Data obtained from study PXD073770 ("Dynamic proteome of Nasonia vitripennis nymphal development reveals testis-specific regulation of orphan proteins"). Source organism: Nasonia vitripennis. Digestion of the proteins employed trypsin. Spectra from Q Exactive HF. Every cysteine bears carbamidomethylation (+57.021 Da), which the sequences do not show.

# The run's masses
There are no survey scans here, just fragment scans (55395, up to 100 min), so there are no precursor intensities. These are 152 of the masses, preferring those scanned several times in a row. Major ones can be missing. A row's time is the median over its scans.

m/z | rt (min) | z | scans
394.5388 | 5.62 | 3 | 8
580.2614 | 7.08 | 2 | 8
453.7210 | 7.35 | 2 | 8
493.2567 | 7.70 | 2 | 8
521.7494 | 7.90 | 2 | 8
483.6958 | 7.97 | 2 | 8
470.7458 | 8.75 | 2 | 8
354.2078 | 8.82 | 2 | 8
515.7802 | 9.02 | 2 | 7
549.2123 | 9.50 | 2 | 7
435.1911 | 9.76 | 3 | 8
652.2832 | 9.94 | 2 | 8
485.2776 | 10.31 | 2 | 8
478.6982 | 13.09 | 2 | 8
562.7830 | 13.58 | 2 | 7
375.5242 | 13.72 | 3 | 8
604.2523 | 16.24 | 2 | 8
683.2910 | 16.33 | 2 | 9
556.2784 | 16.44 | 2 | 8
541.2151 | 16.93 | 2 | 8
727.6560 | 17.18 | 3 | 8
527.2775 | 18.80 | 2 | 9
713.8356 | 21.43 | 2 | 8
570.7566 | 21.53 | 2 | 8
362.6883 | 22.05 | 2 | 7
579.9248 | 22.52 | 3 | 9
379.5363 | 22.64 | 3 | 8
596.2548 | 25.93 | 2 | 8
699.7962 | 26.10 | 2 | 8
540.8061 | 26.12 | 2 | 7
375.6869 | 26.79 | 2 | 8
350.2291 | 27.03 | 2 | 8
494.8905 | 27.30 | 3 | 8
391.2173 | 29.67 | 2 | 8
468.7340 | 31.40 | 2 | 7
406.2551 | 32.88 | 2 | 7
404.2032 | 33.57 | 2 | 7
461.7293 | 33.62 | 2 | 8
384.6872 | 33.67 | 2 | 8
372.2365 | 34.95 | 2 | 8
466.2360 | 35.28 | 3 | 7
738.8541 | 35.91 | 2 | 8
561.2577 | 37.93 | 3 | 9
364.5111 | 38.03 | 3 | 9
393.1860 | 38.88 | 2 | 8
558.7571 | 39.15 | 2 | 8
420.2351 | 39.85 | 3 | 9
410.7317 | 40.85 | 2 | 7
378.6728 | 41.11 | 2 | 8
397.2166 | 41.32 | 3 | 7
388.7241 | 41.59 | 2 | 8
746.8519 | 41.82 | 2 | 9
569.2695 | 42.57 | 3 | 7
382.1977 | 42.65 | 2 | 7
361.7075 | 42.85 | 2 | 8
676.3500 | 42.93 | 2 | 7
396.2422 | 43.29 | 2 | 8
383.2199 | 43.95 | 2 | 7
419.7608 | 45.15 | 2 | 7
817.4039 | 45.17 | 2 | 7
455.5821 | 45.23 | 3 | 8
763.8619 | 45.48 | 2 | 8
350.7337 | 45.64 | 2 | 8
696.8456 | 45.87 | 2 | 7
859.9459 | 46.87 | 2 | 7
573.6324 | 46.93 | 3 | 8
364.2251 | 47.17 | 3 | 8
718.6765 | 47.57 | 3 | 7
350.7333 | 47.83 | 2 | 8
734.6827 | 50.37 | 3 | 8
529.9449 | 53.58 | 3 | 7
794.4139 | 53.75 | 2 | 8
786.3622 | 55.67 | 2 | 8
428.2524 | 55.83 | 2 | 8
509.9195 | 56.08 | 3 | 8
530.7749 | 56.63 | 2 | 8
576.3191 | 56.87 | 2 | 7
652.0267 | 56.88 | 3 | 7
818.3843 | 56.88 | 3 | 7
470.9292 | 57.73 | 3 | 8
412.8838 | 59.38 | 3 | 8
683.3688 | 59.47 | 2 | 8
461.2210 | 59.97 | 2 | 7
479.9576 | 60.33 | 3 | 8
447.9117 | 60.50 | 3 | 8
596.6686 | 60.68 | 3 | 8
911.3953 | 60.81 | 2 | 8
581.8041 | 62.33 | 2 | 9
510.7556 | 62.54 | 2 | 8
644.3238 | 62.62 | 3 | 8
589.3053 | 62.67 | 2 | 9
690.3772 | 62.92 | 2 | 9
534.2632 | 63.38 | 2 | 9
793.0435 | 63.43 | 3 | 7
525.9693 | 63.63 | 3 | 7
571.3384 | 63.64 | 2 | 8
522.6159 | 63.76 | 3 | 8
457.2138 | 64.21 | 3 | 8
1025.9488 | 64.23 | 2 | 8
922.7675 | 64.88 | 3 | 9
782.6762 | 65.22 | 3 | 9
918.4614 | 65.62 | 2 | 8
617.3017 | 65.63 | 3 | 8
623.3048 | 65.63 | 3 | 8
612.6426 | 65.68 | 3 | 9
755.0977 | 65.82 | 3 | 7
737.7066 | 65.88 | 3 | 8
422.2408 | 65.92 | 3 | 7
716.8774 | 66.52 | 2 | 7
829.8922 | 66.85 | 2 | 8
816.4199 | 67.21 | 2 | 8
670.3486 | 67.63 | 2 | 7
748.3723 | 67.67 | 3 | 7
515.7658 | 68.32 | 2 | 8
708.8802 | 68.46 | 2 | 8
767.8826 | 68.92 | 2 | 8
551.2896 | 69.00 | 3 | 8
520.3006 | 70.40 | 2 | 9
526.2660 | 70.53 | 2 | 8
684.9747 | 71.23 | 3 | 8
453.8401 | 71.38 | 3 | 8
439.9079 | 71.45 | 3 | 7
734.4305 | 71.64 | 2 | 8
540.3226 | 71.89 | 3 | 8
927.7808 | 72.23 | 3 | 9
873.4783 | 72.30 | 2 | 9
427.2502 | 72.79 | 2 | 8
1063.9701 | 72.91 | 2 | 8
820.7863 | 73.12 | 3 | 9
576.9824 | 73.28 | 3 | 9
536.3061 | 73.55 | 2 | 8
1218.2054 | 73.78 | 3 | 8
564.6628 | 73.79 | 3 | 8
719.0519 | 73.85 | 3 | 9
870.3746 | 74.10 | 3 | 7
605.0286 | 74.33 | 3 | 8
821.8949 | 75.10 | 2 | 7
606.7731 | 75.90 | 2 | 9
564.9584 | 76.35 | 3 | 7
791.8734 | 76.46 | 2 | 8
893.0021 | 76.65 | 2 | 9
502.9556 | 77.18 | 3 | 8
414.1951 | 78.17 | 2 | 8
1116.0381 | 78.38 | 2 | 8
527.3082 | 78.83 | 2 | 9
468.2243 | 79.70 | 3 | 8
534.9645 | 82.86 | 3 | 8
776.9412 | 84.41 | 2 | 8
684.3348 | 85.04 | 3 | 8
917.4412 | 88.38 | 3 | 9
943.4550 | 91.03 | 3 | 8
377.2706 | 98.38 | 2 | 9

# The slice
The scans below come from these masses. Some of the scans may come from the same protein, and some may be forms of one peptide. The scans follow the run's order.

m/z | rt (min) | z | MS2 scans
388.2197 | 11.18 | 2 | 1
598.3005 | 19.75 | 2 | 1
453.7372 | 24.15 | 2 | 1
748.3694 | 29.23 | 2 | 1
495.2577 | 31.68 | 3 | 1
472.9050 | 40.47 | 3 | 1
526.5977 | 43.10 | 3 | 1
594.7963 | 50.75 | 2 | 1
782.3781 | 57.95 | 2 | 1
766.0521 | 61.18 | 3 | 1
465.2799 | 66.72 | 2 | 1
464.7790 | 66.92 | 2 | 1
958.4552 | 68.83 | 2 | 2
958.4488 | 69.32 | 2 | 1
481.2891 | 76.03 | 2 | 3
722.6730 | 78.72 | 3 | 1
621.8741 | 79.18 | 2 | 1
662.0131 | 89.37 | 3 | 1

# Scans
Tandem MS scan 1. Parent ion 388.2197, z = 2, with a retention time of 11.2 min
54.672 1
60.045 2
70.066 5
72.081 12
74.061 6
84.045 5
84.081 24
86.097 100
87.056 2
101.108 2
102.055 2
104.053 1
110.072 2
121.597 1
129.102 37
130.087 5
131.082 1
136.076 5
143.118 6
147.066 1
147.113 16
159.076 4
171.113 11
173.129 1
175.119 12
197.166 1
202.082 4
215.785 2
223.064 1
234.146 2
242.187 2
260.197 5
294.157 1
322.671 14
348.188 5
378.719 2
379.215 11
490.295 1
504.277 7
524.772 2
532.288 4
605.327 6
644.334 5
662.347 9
Annotated peaks:
mz,ion
147.113,y1 +K
234.146,y2 +S
348.188,y3 +N
504.277,y5 +GV
605.327,y6 +T
662.347,y7 +G
171.113,b2 +LG
129.102,y1-H2O
130.087,y1-NH3
644.334,y7-H2O
322.671,y7-H2O^2
143.118,a2
379.215,precursor-H2O^2
131.082,GT-CO internal
159.076,GT internal
202.082,NS internal
60.045,S immonium
72.081,V immonium
74.061,T immonium
84.081,K-NH3 immonium
86.097,L/I immonium
87.056,N immonium
101.108,K immonium
Best candidate: LGTGVNSK
Confidence: confident, 99%
Other candidates: none

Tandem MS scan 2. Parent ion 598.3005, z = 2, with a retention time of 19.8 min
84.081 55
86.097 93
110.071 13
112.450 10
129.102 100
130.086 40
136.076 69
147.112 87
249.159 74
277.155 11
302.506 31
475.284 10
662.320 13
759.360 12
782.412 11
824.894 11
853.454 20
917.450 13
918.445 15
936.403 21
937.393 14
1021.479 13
Annotated peaks: none made
Best candidate: none found

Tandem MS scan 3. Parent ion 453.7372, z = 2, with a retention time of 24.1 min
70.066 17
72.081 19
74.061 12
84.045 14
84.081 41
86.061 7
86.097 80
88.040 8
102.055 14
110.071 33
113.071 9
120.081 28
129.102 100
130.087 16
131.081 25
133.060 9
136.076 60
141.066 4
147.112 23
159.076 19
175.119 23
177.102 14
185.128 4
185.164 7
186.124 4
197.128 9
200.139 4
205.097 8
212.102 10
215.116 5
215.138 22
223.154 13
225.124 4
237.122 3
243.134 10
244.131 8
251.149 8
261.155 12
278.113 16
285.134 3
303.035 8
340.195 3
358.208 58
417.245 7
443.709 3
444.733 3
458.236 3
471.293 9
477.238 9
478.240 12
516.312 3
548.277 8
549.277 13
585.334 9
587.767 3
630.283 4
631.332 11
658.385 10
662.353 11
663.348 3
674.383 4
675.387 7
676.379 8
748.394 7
Annotated peaks:
mz,ion
147.112,y1 +K
261.155,y2 +N
358.208,y3 +P
471.293,y4 +I
585.334,y5 +N
748.394,y6 +Y
159.076,b2 +GT
129.102,y1-H2O
130.087,y1-NH3
244.131,y2-NH3
340.195,y3-H2O
141.066,b2-H2O
131.081,a2
444.733,precursor-H2O^2
70.066,P immonium
74.061,T immonium
84.081,K-NH3 immonium
86.097,L/I immonium
136.076,Y immonium
Best candidate: GTYNIPNK
Confidence: confident, 99%
Other candidates: none

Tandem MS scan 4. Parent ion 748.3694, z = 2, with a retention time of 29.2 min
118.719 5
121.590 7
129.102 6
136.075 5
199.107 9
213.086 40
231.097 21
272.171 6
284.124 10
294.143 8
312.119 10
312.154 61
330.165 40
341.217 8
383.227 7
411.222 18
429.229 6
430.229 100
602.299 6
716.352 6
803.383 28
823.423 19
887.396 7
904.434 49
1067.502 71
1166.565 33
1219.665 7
Annotated peaks:
mz,ion
430.229,y4
716.352,y7 +NTA
803.383,y8 +S
904.434,y9 +T
1067.502,y10 +Y
1166.565,y11 +V
231.097,b2 +ET
330.165,b3 +V
429.229,b4 +V
129.102,y1-H2O
887.396,y9-NH3
213.086,b2-H2O
312.154,b3-H2O
411.222,b4-H2O
284.124,PGE internal
136.075,Y immonium
Best candidate: ETVVYTSNTAPGEK
Confidence: confident, 99%
Other candidates: none

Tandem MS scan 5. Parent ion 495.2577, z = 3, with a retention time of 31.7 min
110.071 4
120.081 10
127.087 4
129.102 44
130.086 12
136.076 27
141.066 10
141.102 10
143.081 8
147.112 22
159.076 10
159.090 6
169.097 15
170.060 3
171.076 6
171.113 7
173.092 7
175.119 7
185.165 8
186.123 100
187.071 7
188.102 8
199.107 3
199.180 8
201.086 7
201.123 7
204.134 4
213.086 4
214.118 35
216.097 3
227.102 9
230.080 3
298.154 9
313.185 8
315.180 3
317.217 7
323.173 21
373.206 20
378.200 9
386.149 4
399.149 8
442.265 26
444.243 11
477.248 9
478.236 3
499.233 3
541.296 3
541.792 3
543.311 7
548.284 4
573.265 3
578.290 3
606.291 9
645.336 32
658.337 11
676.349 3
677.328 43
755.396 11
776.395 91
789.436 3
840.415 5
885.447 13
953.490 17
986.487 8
Annotated peaks:
mz,ion
147.112,y1 +K
373.206,y3 +PE
444.243,y4 +A
543.311,y5 +V
658.337,y6 +D
755.396,y7 +P
378.200,y7^2
953.490,y9 +PT
477.248,y9^2
541.296,y10^2 +K
216.097,b2 +NT
129.102,y1-H2O
130.086,y1-NH3
676.349,y12-NH3^2
188.102,a2
159.090,W immonium
Best candidate: NTWKPTPDVAPEK with an M+1 precursor
Confidence: confident, 99%
Other candidates: none

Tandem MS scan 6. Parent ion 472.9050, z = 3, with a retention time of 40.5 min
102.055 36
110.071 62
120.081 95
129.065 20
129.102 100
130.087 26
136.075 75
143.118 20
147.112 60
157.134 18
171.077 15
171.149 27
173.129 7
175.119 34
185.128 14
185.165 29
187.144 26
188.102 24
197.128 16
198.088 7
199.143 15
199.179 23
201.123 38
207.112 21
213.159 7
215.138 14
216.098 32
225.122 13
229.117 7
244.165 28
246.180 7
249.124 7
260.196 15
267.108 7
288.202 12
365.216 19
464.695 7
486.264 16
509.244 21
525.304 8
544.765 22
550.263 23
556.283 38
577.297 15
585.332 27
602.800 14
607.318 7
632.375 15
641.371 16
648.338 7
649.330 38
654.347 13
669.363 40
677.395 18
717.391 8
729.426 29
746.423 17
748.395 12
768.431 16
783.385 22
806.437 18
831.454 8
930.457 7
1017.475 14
Annotated peaks:
mz,ion
147.112,y1 +K
525.304,y4 +YSK
654.347,y5 +E
783.385,y6 +E
930.457,y7 +F
1017.475,y8 +S
509.244,y8^2
544.765,y9^2 +A
216.098,b2 +NT
129.102,y1-H2O
130.087,y1-NH3
198.088,b2-H2O
188.102,a2
102.055,E immonium
120.081,F immonium
136.075,Y immonium
Best candidate: NTLASFEEYSKK
Confidence: confident, 99%
Other candidates: none

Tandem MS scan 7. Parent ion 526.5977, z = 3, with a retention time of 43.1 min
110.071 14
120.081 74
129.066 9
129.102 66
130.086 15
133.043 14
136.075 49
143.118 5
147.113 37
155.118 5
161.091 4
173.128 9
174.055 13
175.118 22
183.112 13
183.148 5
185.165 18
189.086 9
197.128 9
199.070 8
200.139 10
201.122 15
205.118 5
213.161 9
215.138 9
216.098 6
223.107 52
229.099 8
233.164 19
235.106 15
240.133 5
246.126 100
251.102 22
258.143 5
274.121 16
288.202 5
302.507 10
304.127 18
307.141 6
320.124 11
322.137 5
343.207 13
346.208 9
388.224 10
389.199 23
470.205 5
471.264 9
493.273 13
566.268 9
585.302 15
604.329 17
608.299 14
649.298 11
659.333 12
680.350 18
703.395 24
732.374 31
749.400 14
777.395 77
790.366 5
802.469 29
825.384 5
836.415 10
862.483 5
Annotated peaks:
mz,ion
147.113,y1 +K
346.208,y3 +AQ
493.273,y4 +F
608.299,y5 +D
836.415,y7 +DI
732.374,y12^2
129.102,y1-H2O
130.086,y1-NH3
258.143,y2-NH3
659.333,y11-NH3^2
216.098,a2
120.081,F immonium
Best candidate: NEQLEKDIDFAQK
Confidence: confident, 99%
Other candidates: none

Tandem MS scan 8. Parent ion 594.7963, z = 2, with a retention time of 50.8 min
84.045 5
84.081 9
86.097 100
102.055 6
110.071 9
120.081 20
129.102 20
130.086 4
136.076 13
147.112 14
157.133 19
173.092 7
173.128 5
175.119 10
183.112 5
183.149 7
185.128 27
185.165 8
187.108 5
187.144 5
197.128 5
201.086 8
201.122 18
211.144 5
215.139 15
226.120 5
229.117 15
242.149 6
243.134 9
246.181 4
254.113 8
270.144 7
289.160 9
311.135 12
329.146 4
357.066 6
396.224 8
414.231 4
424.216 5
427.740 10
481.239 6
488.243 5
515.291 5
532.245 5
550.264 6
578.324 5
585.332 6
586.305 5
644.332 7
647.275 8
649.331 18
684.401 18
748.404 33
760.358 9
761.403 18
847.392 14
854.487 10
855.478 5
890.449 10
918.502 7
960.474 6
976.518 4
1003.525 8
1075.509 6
Annotated peaks:
mz,ion
175.119,y1 +R
289.160,y2 +N
532.245,y4 +QD
647.275,y5 +D
760.358,y6 +L
847.392,y7 +S
960.474,y8 +L
1075.509,y9 +D
229.117,b2 +ID
201.122,a2
84.045,Q-NH3 immonium
86.097,L/I immonium
Best candidate: IDLSLDQDNR
Confidence: confident, 99%
Other candidates: none
Further peaks fit a co-eluting peptide: EAAGIVVDM(+15.99)IR, charge 2, m/z 595.32; its peaks: b2 201.086, b4 329.146, y4 550.264, y5 649.331, y6 748.404, y8 918.502

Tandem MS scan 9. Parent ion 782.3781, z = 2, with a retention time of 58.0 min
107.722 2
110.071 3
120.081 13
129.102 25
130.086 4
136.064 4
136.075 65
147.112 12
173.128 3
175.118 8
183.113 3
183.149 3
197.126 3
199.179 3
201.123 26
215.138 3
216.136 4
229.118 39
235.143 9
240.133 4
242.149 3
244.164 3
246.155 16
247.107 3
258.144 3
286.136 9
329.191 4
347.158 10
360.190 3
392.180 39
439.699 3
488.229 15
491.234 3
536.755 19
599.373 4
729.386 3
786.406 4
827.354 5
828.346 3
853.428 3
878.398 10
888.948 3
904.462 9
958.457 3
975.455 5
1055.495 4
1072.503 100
Annotated peaks:
mz,ion
175.118,y1 +R
246.155,y2 +A
878.398,y7
439.699,y7^2
975.455,y8 +P
488.229,y8^2
1072.503,y9 +P
536.755,y9^2
229.118,b2 +DL
392.180,b3 +Y
201.123,a2
197.126,VP internal
360.190,YVP internal
136.075,Y immonium
Best candidate: DLYVPPPQYEDAR with an M+1 precursor
Confidence: confident, 99%
Other candidates: none

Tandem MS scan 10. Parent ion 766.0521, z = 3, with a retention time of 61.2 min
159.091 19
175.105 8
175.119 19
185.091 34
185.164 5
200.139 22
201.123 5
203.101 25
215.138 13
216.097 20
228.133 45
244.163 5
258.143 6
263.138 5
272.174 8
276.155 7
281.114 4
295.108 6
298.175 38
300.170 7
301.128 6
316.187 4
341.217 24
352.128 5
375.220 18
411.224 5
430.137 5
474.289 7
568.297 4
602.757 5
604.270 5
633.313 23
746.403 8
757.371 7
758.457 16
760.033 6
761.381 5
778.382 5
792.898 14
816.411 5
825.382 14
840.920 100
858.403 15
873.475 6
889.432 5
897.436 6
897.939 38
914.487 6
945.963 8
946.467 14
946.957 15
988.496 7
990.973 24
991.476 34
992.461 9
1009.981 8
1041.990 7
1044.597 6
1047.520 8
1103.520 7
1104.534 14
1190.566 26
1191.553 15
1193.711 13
Annotated peaks:
mz,ion
276.155,y2 +EK
375.220,y3 +V
474.289,y4 +V
840.920,y16^2
897.939,y17^2 +N
990.973,y18^2 +W
1047.520,y19^2 +L
203.101,b2 +TT
316.187,b3 +L
258.143,y2-H2O
889.432,y17-NH3^2
185.091,b2-H2O
298.175,b3-H2O
175.105,a2
760.033,precursor-H2O^3
430.137,PGCD internal
159.091,W immonium
991.476,y18^2+i
Best candidate: TTLWNPGCDHAGIATQVVVEK
Confidence: fairly confident, 90%
Other candidates: none

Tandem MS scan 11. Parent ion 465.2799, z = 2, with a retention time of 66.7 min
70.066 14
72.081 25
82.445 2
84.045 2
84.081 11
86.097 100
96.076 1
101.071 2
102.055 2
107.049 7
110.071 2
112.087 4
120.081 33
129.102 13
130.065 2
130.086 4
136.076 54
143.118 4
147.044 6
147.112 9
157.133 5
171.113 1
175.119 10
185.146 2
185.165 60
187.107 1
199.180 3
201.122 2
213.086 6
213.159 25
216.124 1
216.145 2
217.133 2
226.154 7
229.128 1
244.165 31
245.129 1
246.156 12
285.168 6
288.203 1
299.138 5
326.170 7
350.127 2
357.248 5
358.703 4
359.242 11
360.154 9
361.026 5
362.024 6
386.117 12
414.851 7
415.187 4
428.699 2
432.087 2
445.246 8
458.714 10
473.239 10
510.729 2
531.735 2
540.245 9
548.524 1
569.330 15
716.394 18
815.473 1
Annotated peaks:
mz,ion
147.112,y1 +K
244.165,y2 +P
357.248,y3 +I
569.330,y5 +PD
285.168,y5^2
716.394,y6 +F
358.703,y6^2
815.473,y7 +V
213.159,b2 +LV
129.102,y1-H2O
130.086,y1-NH3
226.154,y2-H2O
185.165,a2
213.086,PD internal
217.133,FP-CO internal
245.129,FP internal
326.170,PDI internal
360.154,FPD internal
473.239,FPDI internal
70.066,P immonium
72.081,V immonium
84.081,K-NH3 immonium
86.097,L/I immonium
120.081,F immonium
Best candidate: LVFPDIPK with an M+1 precursor
Confidence: confident, 99%
Other candidates: none

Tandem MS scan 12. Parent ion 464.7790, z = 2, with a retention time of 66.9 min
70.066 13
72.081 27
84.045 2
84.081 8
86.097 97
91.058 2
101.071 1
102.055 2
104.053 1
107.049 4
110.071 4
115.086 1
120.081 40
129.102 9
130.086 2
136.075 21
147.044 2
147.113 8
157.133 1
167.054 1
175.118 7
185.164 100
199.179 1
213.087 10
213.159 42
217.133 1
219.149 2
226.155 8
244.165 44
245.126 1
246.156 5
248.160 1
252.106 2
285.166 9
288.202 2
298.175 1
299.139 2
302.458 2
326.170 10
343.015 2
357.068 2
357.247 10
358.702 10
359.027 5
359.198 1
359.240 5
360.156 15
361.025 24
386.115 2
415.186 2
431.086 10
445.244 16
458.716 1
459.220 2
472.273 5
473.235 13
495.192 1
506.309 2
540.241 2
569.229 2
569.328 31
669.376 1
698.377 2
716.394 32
Annotated peaks:
mz,ion
147.113,y1 +K
244.165,y2 +P
357.247,y3 +I
472.273,y4 +D
569.328,y5 +P
285.166,y5^2
716.394,y6 +F
358.702,y6^2
213.159,b2 +LV
129.102,y1-H2O
130.086,y1-NH3
226.155,y2-H2O
185.164,a2
213.087,PD internal
217.133,FP-CO internal
245.126,FP internal
326.170,PDI internal
360.156,FPD internal
459.220,VFPD internal
473.235,FPDI internal
70.066,P immonium
72.081,V immonium
84.081,K-NH3 immonium
86.097,L/I immonium
120.081,F immonium
Best candidate: LVFPDIPK
Confidence: confident, 99%
Other candidates: none

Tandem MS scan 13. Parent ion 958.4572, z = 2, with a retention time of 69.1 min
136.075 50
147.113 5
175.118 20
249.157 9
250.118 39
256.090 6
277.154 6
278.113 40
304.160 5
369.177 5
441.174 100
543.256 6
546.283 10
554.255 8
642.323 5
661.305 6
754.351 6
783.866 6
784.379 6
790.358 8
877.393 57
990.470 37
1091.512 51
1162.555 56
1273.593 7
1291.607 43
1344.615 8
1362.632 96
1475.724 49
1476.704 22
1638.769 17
Annotated peaks:
mz,ion
175.118,y1 +R
304.160,y2 +E
546.283,y4 +EI
661.305,y5 +D
790.358,y6 +E
877.393,y7 +S
990.470,y8 +L
1091.512,y9 +T
1162.555,y10 +A
1291.607,y11 +E
1362.632,y12 +A
1475.724,y13 +I
1638.769,y14 +Y
278.113,b2 +NY
441.174,b3 +Y
554.255,b4 +I
754.351,b6 +AE
1273.593,y11-H2O
1344.615,y12-H2O
250.118,a2
249.157,YI-CO internal
277.154,YI internal
136.075,Y immonium
Best candidate: NYYIAEATLSEDEIER
Confidence: fairly confident, 90%
Other candidates: none

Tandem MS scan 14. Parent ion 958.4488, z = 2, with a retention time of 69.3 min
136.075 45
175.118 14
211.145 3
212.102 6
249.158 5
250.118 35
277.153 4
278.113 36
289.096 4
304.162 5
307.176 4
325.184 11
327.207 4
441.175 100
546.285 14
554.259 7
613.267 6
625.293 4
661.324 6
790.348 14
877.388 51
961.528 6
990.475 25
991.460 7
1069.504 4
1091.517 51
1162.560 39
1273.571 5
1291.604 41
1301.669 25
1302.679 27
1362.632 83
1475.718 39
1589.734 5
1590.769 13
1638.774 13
Same precursor as scan 13 and at about the same time. Shared peaks include that scan's y7, y8, y9, y10, y11, y12, y13 and y14.
Annotated peaks:
mz,ion
175.118,y1 +R
304.162,y2 +E
546.285,y4 +EI
661.324,y5 +D
790.348,y6 +E
877.388,y7 +S
990.475,y8 +L
1091.517,y9 +T
1162.560,y10 +A
1291.604,y11 +E
1362.632,y12 +A
1475.718,y13 +I
1638.774,y14 +Y
278.113,b2 +NY
441.175,b3 +Y
554.259,b4 +I
625.293,b5 +A
1273.571,y11-H2O
250.118,a2
249.158,YI-CO internal
277.153,YI internal
136.075,Y immonium
Best candidate: NYYIAEATLSEDEIER
Confidence: confident, 99%
Other candidates: none

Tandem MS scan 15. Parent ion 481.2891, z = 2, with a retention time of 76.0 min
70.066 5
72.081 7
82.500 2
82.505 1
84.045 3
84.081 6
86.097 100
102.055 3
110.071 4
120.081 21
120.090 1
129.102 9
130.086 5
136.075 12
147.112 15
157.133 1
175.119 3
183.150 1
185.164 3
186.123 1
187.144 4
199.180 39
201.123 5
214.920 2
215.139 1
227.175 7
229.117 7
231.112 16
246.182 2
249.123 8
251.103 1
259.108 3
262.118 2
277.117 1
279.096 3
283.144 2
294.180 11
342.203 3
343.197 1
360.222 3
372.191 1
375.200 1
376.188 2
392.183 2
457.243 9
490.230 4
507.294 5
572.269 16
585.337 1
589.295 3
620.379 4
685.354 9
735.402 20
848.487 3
Annotated peaks:
mz,ion
147.112,y1 +K
246.182,y2 +V
360.222,y3 +N
507.294,y4 +F
620.379,y5 +L
735.402,y6 +D
848.487,y7 +I
227.175,b2 +LI
342.203,b3 +D
129.102,y1-H2O
130.086,y1-NH3
343.197,y3-NH3
199.180,a2
201.123,ID-CO internal
229.117,ID internal
262.118,FN internal
375.200,LFN internal
376.188,DLF internal
490.230,DLFN internal
72.081,V immonium
84.081,K-NH3 immonium
86.097,L/I immonium
120.081,F immonium
Best candidate: LIDLFNVK
Confidence: confident, 99%
Other candidates: none

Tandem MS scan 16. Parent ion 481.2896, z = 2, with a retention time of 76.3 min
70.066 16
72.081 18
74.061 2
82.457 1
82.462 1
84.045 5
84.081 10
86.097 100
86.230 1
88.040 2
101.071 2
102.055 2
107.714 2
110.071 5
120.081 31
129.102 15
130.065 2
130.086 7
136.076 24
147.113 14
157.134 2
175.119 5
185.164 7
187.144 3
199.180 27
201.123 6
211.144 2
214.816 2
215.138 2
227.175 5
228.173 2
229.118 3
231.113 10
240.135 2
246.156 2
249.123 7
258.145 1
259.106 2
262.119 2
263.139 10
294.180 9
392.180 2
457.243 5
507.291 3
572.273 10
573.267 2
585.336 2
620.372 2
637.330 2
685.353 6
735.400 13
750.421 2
Same precursor as scan 15 and at about the same time. Shared peaks include scan 15's b2, y1, y4, y5 and y6.
Annotated peaks:
mz,ion
147.113,y1 +K
507.291,y4 +FNV
620.372,y5 +L
735.400,y6 +D
227.175,b2 +LI
129.102,y1-H2O
130.086,y1-NH3
199.180,a2
201.123,ID-CO internal
229.118,ID internal
262.119,FN internal
72.081,V immonium
84.081,K-NH3 immonium
86.097,L/I immonium
88.040,D immonium
120.081,F immonium
Best candidate: LIDLFNVK
Confidence: fairly confident, 95%
Other candidates: none

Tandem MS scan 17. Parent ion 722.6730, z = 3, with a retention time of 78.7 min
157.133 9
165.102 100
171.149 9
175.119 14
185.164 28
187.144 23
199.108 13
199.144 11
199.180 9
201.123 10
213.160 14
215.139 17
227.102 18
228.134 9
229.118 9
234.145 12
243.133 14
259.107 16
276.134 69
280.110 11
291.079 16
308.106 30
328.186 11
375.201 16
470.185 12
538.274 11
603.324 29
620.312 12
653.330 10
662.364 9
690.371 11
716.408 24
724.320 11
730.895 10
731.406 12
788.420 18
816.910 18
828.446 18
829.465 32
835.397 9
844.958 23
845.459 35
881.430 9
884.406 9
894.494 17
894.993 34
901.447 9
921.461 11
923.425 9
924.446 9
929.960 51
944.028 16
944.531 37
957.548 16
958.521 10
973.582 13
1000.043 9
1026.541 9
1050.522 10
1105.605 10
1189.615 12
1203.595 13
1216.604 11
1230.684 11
Annotated peaks:
mz,ion
234.145,y2 +SK
662.364,y6
1026.541,y9 +NHL
1189.615,y10 +Y
816.910,y15^2
881.430,y16^2 +E
929.960,y17^2 +P
620.312,y17^3
308.106,b2 +FC
215.139,y4-NH3^2
894.494,y8-H2O
921.461,y17-NH3^2
280.110,a2
Best candidate: FCPEAGDSLYNHLSEVLSK
Confidence: fairly confident, 90%
Other candidates: none

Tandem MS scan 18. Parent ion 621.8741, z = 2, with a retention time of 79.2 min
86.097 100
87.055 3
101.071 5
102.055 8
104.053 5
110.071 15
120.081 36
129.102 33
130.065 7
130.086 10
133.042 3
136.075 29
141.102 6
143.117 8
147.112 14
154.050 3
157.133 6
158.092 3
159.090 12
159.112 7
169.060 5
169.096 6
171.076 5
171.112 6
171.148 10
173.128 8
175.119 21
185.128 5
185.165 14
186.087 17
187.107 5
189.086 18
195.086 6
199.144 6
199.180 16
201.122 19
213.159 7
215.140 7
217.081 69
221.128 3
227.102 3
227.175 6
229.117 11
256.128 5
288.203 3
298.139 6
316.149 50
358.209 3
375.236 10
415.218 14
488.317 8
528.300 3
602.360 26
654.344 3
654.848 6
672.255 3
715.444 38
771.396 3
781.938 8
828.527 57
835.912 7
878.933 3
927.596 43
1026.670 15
Annotated peaks:
mz,ion
175.119,y1 +R
288.203,y2 +I
375.236,y3 +S
488.317,y4 +L
602.360,y5 +N
715.444,y6 +L
828.527,y7 +L
927.596,y8 +V
1026.670,y9 +V
217.081,b2 +SE
316.149,b3 +V
415.218,b4 +V
528.300,b5 +L
158.092,y1-NH3
358.209,y3-NH3
298.139,b3-H2O
189.086,a2
171.148,VV-CO internal
173.128,LS-CO internal
185.165,VL-CO internal
199.144,VV internal
199.180,LL-CO internal
201.122,LS internal
213.159,VL internal
227.175,LL internal
229.117,EV internal
86.097,L/I immonium
87.055,N immonium
102.055,E immonium
Best candidate: SEVVLLNLSIR
Confidence: confident, 99%
Other candidates: none

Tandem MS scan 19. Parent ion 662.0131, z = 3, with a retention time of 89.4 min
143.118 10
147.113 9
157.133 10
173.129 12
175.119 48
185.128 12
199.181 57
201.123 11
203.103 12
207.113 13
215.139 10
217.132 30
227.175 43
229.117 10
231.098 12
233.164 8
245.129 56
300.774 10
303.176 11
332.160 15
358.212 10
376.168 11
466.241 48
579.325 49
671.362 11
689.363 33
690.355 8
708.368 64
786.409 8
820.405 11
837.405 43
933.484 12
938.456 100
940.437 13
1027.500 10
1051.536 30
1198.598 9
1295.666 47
Annotated peaks:
mz,ion
175.119,y1 +R
303.176,y2 +Q
466.241,y3 +Y
579.325,y4 +L
708.368,y5 +E
837.405,y6 +E
938.456,y7 +T
1051.536,y8 +I
1198.598,y9 +F
1295.666,y10 +P
227.175,b2 +LL
689.363,b6
786.409,b7 +P
933.484,b8 +F
690.355,y5-H2O
671.362,b6-H2O
199.181,a2
173.129,LS-CO internal
201.123,LS internal
203.103,TE-CO internal
215.139,IT internal
217.132,PF-CO internal
231.098,TE internal
245.129,PF internal
332.160,SPF internal
358.212,PFI internal
376.168,PFM internal
Best candidate: LLSPFMPFITEELYQR
Confidence: confident, 99%
Other candidates: none

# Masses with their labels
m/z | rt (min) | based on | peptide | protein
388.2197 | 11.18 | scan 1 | LGTGVNSK | Uncharacterized protein (A0A7M7H378)
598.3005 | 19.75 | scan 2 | unknown | -
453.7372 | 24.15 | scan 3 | GTYNIPNK | Valine--tRNA ligase (A0A7M7J4I0)
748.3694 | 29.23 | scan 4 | ETVVYTSNTAPGEK | Valine--tRNA ligase (A0A7M7J4I0)
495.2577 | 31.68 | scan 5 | NTWKPTPDVAPEK with an M+1 precursor | Uncharacterized protein (A0A7M7H378)
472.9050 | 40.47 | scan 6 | NTLASFEEYSKK | Uncharacterized protein (A0A7M7H378)
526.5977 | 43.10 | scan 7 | NEQLEKDIDFAQK | Valine--tRNA ligase (A0A7M7J4I0)
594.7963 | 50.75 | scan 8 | IDLSLDQDNR | Uncharacterized protein (A0A7M7H378)
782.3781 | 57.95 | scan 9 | DLYVPPPQYEDAR with an M+1 precursor | Uncharacterized protein (A0A7M7H378)
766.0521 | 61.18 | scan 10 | TTLWNPGCDHAGIATQVVVEK | Valine--tRNA ligase (A0A7M7J4I0)
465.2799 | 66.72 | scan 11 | LVFPDIPK with an M+1 precursor | Uncharacterized protein (A0A7M7H378)
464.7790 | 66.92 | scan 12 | LVFPDIPK | Uncharacterized protein (A0A7M7H378)
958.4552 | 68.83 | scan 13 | NYYIAEATLSEDEIER | Uncharacterized protein (A0A7M7H378)
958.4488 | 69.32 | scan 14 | NYYIAEATLSEDEIER | Uncharacterized protein (A0A7M7H378)
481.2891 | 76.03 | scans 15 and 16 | LIDLFNVK | Uncharacterized protein (A0A7M7H378)
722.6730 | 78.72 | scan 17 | FCPEAGDSLYNHLSEVLSK | Uncharacterized protein (A0A7M7H378)
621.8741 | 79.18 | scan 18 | SEVVLLNLSIR | Uncharacterized protein (A0A7M7H378)
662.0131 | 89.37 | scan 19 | LLSPFMPFITEELYQR | Valine--tRNA ligase (A0A7M7J4I0)

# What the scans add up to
- Scans 1, 5, 6, 8, 9, 11, 12, 13, 14, 15, 16, 17 and 18: 10 peptides of Uncharacterized protein (A0A7M7H378). These scans cover residues 34-52, 60-71, 86-98, 100-117, 152-162, 185-200 and 262-290 of its 617 residues.
- Scans 3, 4, 7, 10 and 19: 5 peptides of Valine--tRNA ligase (A0A7M7J4I0). These scans cover residues 64-77, 161-181, 960-975, 1001-1013 and 1023-1030 of its 1159 residues.